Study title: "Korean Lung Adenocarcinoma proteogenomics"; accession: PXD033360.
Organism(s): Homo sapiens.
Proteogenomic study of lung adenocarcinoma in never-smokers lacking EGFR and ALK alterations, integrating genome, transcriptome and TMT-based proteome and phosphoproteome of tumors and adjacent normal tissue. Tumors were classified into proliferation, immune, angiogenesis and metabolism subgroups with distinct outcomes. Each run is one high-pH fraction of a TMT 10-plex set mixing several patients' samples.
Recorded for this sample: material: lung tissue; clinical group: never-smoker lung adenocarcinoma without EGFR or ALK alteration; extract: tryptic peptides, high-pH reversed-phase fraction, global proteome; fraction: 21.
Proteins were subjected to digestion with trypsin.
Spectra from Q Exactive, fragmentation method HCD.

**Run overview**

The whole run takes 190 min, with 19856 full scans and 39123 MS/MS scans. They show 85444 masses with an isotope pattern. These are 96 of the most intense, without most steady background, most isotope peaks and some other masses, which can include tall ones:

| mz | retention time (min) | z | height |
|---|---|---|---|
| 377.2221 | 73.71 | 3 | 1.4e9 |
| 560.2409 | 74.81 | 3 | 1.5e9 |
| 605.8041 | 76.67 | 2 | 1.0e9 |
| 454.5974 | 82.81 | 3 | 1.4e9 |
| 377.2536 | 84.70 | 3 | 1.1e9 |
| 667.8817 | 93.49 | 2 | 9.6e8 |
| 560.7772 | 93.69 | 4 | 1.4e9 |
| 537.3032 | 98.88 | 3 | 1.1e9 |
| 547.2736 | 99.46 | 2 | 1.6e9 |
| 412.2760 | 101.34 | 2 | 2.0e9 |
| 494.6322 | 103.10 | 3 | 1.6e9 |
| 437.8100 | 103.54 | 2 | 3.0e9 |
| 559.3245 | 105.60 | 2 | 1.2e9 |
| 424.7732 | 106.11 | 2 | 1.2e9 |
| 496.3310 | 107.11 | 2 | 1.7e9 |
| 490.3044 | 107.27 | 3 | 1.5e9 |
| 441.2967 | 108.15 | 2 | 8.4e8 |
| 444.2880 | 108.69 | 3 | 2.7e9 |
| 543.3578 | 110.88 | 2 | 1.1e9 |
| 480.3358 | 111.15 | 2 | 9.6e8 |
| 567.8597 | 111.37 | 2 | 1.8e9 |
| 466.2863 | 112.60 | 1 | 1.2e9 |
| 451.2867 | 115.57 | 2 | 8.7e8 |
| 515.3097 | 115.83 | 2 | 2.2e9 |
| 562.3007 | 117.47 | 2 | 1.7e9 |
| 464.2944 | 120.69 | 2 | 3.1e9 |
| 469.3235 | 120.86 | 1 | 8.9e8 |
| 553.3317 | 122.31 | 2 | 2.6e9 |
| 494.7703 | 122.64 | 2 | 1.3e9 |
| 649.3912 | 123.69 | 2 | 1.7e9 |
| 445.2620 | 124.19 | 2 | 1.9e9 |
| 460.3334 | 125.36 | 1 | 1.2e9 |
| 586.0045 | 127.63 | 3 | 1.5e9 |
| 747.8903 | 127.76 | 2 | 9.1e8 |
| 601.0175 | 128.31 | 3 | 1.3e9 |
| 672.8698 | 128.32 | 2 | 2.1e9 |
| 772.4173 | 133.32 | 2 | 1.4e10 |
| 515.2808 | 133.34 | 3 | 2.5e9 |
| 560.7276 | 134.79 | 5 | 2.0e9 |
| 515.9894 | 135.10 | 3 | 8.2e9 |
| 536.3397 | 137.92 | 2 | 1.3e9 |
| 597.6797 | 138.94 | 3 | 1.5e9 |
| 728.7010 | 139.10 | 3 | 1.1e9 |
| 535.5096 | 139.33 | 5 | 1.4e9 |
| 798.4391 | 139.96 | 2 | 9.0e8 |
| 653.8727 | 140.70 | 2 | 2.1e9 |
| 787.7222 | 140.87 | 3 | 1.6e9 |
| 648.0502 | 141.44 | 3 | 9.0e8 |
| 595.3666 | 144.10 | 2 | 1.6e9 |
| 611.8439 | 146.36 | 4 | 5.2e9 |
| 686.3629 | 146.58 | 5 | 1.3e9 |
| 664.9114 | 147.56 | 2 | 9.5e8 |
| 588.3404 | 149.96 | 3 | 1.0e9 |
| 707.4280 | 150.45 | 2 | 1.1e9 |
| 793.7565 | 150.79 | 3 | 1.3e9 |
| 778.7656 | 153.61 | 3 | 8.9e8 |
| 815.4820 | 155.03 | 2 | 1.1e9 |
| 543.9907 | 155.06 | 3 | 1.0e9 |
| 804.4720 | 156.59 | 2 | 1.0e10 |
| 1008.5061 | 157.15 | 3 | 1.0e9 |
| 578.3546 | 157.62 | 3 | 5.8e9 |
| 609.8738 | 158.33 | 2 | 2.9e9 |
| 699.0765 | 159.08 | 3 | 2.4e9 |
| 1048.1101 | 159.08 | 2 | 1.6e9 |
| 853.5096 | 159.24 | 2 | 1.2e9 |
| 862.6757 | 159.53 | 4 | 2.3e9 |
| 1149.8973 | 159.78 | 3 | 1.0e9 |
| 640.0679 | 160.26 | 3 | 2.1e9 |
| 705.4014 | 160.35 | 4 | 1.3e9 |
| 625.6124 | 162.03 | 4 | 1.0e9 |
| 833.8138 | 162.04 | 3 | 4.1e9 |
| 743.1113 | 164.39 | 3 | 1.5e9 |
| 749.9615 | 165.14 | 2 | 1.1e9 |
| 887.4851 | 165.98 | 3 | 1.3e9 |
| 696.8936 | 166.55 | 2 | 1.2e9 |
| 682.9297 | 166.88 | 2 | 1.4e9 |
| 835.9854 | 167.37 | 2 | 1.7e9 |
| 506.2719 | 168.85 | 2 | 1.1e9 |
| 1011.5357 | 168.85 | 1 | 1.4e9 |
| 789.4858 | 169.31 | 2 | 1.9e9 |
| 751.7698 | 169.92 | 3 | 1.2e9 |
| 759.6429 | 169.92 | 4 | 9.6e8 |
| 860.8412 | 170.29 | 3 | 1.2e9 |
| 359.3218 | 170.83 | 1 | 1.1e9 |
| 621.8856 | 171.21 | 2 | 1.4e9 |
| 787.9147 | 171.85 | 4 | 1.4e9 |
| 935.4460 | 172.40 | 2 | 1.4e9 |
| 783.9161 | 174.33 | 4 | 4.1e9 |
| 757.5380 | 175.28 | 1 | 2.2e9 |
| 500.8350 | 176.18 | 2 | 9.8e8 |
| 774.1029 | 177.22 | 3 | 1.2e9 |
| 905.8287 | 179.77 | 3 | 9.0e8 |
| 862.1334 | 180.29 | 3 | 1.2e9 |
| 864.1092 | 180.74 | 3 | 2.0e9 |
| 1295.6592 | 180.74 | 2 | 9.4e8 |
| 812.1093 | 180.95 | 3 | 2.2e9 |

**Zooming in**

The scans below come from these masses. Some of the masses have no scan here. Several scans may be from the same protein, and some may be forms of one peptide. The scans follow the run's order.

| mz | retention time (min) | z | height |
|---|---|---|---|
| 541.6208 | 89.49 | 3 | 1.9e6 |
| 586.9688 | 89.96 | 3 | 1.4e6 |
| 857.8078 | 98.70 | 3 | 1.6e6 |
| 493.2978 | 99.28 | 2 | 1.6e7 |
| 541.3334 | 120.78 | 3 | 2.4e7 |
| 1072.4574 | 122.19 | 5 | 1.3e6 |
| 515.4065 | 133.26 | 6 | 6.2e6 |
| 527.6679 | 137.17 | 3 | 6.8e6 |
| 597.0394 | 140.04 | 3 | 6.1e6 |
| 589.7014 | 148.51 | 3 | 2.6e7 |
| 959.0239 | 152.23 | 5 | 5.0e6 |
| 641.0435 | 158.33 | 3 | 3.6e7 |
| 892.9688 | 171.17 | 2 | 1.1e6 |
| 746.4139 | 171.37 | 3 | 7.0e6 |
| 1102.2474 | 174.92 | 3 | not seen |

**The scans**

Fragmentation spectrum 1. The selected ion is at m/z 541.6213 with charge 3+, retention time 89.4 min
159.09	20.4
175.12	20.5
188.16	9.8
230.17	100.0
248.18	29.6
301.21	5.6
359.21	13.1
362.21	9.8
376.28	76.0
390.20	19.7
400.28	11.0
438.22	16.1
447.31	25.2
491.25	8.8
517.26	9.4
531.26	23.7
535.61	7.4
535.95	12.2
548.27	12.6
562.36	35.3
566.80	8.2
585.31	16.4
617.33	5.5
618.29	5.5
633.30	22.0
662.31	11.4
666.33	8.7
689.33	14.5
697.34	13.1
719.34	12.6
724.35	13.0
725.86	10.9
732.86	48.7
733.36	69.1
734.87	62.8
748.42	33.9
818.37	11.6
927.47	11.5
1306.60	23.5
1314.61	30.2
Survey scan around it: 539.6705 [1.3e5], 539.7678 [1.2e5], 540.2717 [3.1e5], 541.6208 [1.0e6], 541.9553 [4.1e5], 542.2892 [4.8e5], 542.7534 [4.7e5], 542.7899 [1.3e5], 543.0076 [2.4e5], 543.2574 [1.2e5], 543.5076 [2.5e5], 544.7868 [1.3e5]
Peak labels: 376.28: y1, 562.36: y2, 748.42: y4, 566.80: y8^2, 617.33: y9^2, 390.20: b1, 491.25: b2, 548.27: b3, 662.31: b4, 719.34: b5, 438.22: b6^2, 531.26: b8^2, 362.21: a1, 535.61: precursor-H2O^3, 535.95: precursor-NH3^3, 159.09: imm(W), 230.17: cleaved tag
Assignment: [+229.1629]-C[+57.0215]TGNGRGEWK[+229.1629]
Conf.: very high, 99%
From: Fibronectin (FN1, P02751)

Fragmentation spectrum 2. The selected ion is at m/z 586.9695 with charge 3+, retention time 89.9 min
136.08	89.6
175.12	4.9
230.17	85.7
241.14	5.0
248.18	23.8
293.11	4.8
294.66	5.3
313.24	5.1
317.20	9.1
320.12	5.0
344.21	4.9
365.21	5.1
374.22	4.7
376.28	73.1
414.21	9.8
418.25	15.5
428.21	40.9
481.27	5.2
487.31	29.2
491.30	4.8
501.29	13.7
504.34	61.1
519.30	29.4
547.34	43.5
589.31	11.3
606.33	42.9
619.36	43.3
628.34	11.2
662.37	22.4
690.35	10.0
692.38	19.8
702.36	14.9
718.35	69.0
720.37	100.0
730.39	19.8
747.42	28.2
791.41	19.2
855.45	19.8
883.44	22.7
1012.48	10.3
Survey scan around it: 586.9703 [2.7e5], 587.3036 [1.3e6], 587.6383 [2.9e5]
Peak labels: 376.28: y1, 504.34: y2, 619.36: y3, 747.42: y4, 414.21: y8^3, 317.20: b1, 418.25: b2, 519.30: b3, 606.33: b4, 720.37: b5, 883.44: b6, 1012.48: b7, 487.31: y2-NH3, 730.39: y4-NH3, 365.21: y4-H2O^2, 501.29: b3-H2O, 702.36: b5-H2O, 491.30: a3, 692.38: a5, 293.11: int. YE, 136.08: imm(Y), 230.17: cleaved tag
Assignment: [+229.1629]-STTSNYEQDQK[+229.1629]
Conf.: very high, 99%
From: Fibronectin (FN1, P02751)

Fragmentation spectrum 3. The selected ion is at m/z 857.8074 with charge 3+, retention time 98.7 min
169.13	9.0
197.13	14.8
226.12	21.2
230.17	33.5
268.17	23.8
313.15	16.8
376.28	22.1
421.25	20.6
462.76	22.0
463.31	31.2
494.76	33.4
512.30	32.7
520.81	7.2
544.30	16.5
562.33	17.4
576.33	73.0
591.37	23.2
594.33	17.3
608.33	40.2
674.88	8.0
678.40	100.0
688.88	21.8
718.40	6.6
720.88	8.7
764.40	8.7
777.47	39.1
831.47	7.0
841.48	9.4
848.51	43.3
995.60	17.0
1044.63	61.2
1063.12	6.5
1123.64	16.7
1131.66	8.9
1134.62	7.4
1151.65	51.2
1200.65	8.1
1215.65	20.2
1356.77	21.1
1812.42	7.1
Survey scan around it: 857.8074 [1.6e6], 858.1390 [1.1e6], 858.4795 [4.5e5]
Peak labels: 376.28: y1, 463.31: y2, 591.37: y3, 678.40: y4, 777.47: y5, 848.51: y6, 1044.63: y8, 1131.66: y9, 1356.77: y11, 841.48: b5, 421.25: b5^2, 494.76: b6^2, 544.30: b7^2, 1215.65: b8, 608.33: b8^2, 720.88: b10^2, 764.40: b11^2, 831.47: y6-NH3, 1151.65: b8-CH4SO, 169.13: int. PV-CO, 197.13: int. PV, 226.12: int. QP, 268.17: int. PVA, 313.15: int. PQS, 230.17: cleaved tag
Assignment: [+229.1629]-RQAQQM[+15.9949]VQPQSPVAVSQSK[+229.1629]
Conf.: very high, 99%
From: Fibronectin (FN1, P02751)

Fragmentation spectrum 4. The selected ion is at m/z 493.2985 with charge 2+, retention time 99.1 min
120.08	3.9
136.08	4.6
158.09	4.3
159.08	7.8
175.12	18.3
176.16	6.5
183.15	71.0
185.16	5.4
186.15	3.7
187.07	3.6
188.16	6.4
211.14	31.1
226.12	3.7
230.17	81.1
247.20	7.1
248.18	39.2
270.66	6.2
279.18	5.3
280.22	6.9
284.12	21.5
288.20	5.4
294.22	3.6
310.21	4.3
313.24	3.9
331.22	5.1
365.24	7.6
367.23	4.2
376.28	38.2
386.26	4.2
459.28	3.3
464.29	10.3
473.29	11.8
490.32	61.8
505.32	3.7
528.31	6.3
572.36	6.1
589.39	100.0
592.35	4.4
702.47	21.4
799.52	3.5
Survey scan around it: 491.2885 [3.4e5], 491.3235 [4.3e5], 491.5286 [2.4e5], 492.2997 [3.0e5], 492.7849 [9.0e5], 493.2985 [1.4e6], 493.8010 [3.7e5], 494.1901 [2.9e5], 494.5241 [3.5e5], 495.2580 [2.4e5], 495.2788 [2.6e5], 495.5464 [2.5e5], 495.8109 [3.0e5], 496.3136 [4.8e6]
Peak labels: 376.28: y1, 490.32: y2, 589.39: y3, 702.47: y4, 799.52: y5, 187.07: b2, 284.12: b3, 473.29: y2-NH3, 572.36: y3-NH3, 159.08: a2, 183.15: int. PI-CO, 211.14: int. PI, 310.21: int. PIV, 230.17: cleaved tag
Assignment: DAPIVNK[+229.1629]
Conf.: very high, 99%
From: Fibronectin (FN1, P02751)

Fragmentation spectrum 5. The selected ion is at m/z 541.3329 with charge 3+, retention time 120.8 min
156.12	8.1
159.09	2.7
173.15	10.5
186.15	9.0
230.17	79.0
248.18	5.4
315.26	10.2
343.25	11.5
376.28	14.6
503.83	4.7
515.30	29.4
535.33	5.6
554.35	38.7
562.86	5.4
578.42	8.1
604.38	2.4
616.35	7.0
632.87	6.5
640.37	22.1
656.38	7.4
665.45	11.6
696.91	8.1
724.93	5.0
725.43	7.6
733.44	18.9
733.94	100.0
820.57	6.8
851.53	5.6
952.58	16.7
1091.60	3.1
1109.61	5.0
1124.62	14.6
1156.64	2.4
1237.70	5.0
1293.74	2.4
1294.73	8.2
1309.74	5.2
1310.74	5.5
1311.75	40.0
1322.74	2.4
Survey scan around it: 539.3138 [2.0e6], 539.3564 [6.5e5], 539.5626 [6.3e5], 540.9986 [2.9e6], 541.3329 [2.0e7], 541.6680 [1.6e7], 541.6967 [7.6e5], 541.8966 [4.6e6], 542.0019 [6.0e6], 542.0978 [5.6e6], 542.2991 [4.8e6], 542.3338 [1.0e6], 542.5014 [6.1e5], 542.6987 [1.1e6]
Peak labels: 376.28: y1, 820.57: y3, 503.83: y4^2, 554.35: y5^2, 640.37: y7^2, 343.25: b1, 515.30: b3, 616.35: b4, 315.26: a1, 535.33: precursor-H2O^3, 159.09: imm(W), 230.17: cleaved tag
Assignment: [+229.1629]-IGDTWSK[+229.1629]K[+229.1629]
Conf.: very high, 99%
From: Fibronectin (FN1, P02751)

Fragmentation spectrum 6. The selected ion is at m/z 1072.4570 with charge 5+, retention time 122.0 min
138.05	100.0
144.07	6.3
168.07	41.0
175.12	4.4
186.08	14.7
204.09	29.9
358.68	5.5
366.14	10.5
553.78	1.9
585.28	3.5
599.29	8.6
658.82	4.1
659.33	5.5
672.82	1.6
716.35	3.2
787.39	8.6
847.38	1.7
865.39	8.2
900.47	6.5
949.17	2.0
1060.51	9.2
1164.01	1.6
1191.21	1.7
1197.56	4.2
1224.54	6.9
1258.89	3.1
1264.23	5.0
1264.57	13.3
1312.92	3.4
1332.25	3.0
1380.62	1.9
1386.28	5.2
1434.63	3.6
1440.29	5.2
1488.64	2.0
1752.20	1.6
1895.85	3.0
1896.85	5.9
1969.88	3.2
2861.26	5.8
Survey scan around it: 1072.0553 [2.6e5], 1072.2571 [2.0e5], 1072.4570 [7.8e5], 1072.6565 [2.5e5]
Peak labels: 175.12: y1, 865.39: y7, 1264.57: y20^2, 659.33: b5, 716.35: b6, 787.39: b7, 900.47: b8, 1060.51: b9, 1197.56: b10, 599.29: b10^2, 672.82: b11^2, 847.38: y7-H2O, 138.05: HexNAc fragment, 144.07: HexNAc fragment, 168.07: HexNAc-2H2O, 186.08: HexNAc-H2O, 204.09: HexNAc, 366.14: HexHexNAc, 1264.23: Y1^3, 1312.92: Y1+Fuc^3, 1380.62: Y2+Fuc^3, 1895.85: Y1^2
Assignment: [+229.1629]-GGNSNGALC[+57.0215]HFPFLYNNHN[+1768.6395]YTDC[+57.0215]TSEGRR as its M+2 isotope
Conf.: high, 90%
From: Fibronectin (FN1, P02751)

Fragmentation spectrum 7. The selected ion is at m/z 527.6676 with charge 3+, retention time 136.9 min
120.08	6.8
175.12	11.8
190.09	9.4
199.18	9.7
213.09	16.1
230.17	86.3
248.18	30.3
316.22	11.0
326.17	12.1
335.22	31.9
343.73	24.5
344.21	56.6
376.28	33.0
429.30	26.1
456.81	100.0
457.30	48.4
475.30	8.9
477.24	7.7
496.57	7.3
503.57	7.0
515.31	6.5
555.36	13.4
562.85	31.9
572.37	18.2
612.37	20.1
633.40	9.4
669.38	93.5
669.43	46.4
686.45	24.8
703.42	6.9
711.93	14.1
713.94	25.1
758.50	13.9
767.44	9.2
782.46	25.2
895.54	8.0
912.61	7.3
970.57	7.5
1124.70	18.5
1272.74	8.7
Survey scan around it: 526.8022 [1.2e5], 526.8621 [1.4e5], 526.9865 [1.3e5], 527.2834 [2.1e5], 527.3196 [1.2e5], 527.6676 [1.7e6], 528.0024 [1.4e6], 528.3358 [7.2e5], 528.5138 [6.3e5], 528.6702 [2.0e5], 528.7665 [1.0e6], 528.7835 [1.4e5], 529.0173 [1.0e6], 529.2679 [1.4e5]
Peak labels: 376.28: y1, 686.45: y4, 343.73: y4^2, 912.61: y6, 456.81: y6^2, 1124.70: y8, 562.85: y8^2, 344.21: b1, 457.30: b2, 669.38: b4, 782.46: b5, 895.54: b6, 572.37: y3-NH3, 669.43: y4-NH3, 335.22: y4-NH3^2, 316.22: a1, 429.30: a2, 213.09: int. PD, 326.17: int. IPD, 230.17: cleaved tag
Assignment: [+229.1629]-NIPDLLPGRK[+229.1629]
Conf.: very high, 99%
From: Fibronectin (FN1, P02751)

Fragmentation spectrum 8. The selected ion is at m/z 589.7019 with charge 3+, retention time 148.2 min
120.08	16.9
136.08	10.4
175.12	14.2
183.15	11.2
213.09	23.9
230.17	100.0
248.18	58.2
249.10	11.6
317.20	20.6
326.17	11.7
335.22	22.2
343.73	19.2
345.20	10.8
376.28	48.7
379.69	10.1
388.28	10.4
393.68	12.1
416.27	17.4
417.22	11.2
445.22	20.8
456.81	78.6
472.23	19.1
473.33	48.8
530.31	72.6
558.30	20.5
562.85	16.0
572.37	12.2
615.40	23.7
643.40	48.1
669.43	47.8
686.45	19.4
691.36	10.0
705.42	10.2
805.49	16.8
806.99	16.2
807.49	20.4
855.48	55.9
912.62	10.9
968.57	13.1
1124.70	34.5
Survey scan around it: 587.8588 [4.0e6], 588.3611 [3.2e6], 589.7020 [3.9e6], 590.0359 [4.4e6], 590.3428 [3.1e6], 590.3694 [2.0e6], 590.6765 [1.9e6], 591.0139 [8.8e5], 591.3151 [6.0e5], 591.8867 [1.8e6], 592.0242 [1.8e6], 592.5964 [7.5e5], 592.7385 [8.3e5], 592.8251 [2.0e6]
Relative to scan 7, the neutral mass is about 186.10 Da heavier. The peaks in common include scan 7's y1, y4, y4^2, y6, y6^2, y8 and y8^2. Moved by the same mass: that scan's b1 to 530.31 (b3 here), b2 to 643.40 (b4 here), b4 to 855.48 (b6 here), b5 to 968.57 (b7 here).
Peak labels: 376.28: y1, 686.45: y4, 343.73: y4^2, 912.62: y6, 456.81: y6^2, 1124.70: y8, 562.85: y8^2, 317.20: b1, 416.27: b2, 530.31: b3, 643.40: b4, 855.48: b6, 968.57: b7, 572.37: y3-NH3, 669.43: y4-NH3, 335.22: y4-NH3^2, 388.28: a2, 615.40: a4, 213.09: int. PD, 326.17: int. IPD, 230.17: cleaved tag
Assignment: [+229.1629]-SVNIPDLLPGRK[+229.1629]
Conf.: very high, 99%
From: Fibronectin (FN1, P02751)

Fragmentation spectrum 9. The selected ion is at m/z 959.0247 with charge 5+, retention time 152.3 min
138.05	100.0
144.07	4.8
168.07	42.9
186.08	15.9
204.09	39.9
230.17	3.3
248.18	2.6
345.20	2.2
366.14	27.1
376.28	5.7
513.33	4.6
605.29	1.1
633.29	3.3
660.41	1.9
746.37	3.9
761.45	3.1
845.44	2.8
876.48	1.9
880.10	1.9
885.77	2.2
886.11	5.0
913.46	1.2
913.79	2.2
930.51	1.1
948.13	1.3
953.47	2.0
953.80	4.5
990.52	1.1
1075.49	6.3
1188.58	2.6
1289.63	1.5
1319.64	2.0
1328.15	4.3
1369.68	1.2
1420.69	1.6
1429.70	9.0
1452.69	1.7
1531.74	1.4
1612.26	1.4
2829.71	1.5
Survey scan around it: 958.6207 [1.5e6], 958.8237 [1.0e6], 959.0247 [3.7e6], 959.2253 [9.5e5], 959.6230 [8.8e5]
Peak labels: 376.28: y1, 513.33: y2, 660.41: y3, 761.45: y4, 876.48: y5, 990.52: y6, 345.20: b1, 633.29: b3, 746.37: b4, 845.44: b5, 1075.49: b7, 1188.58: b8, 1289.63: b9, 1452.69: b10, 605.29: a3, 138.05: HexNAc fragment, 144.07: HexNAc fragment, 168.07: HexNAc-2H2O, 186.08: HexNAc-H2O, 204.09: HexNAc, 366.14: HexHexNAc, 885.77: Y0^3, 953.47: Y1^3, 1328.15: Y0^2, 1429.70: Y1^2, 1612.26: Y3^2, 230.17: cleaved tag, 886.11: Y0^3 iso1, 953.80: Y1^3 iso1
Assignment: [+229.1629]-DQC[+57.0215]IVDDITYNVNDTFHK[+229.1629] carrying about 2134 Da of N-glycan of unsettled composition, taking the precursor as the M+2 isotope peak
Conf.: high, 90%
From: Fibronectin (FN1, P02751)

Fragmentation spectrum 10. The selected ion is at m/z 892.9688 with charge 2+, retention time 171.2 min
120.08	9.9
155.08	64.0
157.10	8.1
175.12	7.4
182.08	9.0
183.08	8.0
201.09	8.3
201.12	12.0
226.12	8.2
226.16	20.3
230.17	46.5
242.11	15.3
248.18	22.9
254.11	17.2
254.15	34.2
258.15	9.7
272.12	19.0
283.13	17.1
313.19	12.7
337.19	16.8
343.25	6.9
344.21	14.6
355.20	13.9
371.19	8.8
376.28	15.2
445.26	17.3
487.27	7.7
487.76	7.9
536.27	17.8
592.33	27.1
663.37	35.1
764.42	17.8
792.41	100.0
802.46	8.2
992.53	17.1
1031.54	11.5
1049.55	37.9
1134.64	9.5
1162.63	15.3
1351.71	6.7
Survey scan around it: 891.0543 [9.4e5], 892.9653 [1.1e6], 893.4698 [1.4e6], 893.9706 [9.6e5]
Peak labels: 182.08: y1, 283.13: y2, 536.27: y5, 344.21: b1, 445.26: b2, 592.33: b3, 663.37: b4, 792.41: b5, 992.53: b7, 1049.55: b8, 1162.63: b9, 1031.54: b8-H2O, 764.42: a5, 1134.64: a9, 155.08: int. PG, 157.10: int. GV, 183.08: int. AE-H2O, 201.09: int. AE, 201.12: int. VT, 242.11: int. SPG, 254.15: int. PGV, 258.15: int. VTG, 355.20: int. GLSP, 120.08: imm(F), 230.17: cleaved tag
Assignment: [+229.1629]-NTFAEVTGLSPGVTY
Conf.: very high, 99%
From: Fibronectin (FN1, P02751)

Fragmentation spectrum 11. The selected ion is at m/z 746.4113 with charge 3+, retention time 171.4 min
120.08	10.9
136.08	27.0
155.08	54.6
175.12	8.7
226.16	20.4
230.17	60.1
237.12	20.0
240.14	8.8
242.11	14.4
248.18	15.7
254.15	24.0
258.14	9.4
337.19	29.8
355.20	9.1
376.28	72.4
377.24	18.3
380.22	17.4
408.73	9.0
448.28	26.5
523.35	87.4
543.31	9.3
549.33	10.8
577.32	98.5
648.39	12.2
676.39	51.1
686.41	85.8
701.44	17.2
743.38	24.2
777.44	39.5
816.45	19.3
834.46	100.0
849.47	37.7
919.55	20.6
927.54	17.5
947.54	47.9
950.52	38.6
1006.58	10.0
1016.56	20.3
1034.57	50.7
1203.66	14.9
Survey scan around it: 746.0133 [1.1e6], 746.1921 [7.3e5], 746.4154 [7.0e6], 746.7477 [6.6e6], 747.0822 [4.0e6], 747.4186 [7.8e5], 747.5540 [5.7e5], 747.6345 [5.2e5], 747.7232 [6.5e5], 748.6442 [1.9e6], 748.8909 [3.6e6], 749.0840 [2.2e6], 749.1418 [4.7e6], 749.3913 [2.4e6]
Peak labels: 376.28: y1, 523.35: y2, 686.41: y3, 849.47: y4, 950.52: y5, 1203.66: y8, 377.24: b1, 448.28: b2, 577.32: b3, 676.39: b4, 777.44: b5, 834.46: b6, 947.54: b7, 1034.57: b8, 816.45: b6-H2O, 1016.56: b8-H2O, 549.33: a3, 648.39: a4, 919.55: a7, 1006.58: a8, 155.08: int. PG, 240.14: int. VTG-H2O, 242.11: int. SPG, 254.15: int. PGV, 258.14: int. VTG, 355.20: int. GLSP, 120.08: imm(F), 136.08: imm(Y), 230.17: cleaved tag
Assignment: [+229.1629]-FAEVTGLSPGVTYYFK[+229.1629]
Conf.: very high, 99%
From: Fibronectin (FN1, P02751)

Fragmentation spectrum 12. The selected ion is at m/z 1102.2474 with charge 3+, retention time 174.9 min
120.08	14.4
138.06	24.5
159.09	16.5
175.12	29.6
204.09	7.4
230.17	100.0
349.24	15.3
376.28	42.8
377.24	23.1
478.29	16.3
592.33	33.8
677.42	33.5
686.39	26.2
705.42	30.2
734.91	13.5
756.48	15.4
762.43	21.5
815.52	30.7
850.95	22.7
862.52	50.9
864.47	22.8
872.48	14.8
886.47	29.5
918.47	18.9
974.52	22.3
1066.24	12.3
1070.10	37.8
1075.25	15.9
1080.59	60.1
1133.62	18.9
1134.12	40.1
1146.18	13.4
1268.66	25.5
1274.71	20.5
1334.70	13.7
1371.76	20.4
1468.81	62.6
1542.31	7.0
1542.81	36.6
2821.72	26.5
Peak labels: 175.12: y1, 862.52: y7, 1274.71: y11, 1371.76: y12, 686.39: y12^2, 1468.81: y13, 734.91: y13^2, 377.24: b1, 478.29: b2, 592.33: b3, 705.42: b4, 762.43: b5, 974.52: b7, 918.47: b14^2, 349.24: a1, 677.42: a4, 1080.59: precursor-CH4SO^3, 120.08: imm(F), 159.09: imm(W), 230.17: cleaved tag
Assignment: [+229.1629]-FTNIGPDTM[+15.9949]RVTWAPPPSIDLTNFLVR as its M+1 isotope
Conf.: high, 85%
Runners-up: something else - very low, 15%
From: Fibronectin (FN1, P02751)

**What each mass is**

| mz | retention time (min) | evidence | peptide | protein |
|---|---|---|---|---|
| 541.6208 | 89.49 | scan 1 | [+229.1629]-C[+57.0215]TGNGRGEWK[+229.1629] | FN1 |
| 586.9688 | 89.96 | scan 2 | [+229.1629]-STTSNYEQDQK[+229.1629] | FN1 |
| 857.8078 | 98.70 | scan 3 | [+229.1629]-RQAQQM[+15.9949]VQPQSPVAVSQSK[+229.1629] | FN1 |
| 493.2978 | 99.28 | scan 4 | DAPIVNK[+229.1629] | FN1 |
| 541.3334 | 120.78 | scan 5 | [+229.1629]-IGDTWSK[+229.1629]K[+229.1629] | FN1 |
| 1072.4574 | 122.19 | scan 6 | [+229.1629]-GGNSNGALC[+57.0215]HFPFLYNNHN[+1768.6395]YTDC[+57.0215]TSEGRR as its M+2 isotope | FN1 |
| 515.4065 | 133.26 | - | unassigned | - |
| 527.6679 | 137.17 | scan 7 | [+229.1629]-NIPDLLPGRK[+229.1629] | FN1 |
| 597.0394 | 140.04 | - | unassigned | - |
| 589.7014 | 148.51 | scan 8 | [+229.1629]-SVNIPDLLPGRK[+229.1629] | FN1 |
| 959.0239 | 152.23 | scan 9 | [+229.1629]-DQC[+57.0215]IVDDITYNVNDTFHK[+229.1629], glycosylated (about 2134 Da of glycan, composition uncertain), taking the precursor as the M+2 isotope peak | FN1 |
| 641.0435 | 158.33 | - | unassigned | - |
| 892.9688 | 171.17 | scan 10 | [+229.1629]-NTFAEVTGLSPGVTY | FN1 |
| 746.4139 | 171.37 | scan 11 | [+229.1629]-FAEVTGLSPGVTYYFK[+229.1629] | FN1 |
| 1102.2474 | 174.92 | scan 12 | [+229.1629]-FTNIGPDTM[+15.9949]RVTWAPPPSIDLTNFLVR as its M+1 isotope | FN1 |

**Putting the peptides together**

- Scans 1, 2, 3, 4, 5, 6, 7, 8, 9, 10, 11 and 12: 12 peptides of Fibronectin (FN1, P02751). These scans cover residues 31-49, 242-249, 260-269, 387-397, 412-440, 516-533, 774-785, 959-976, 1163-1169 and 1366-1392 of its 2477 residues.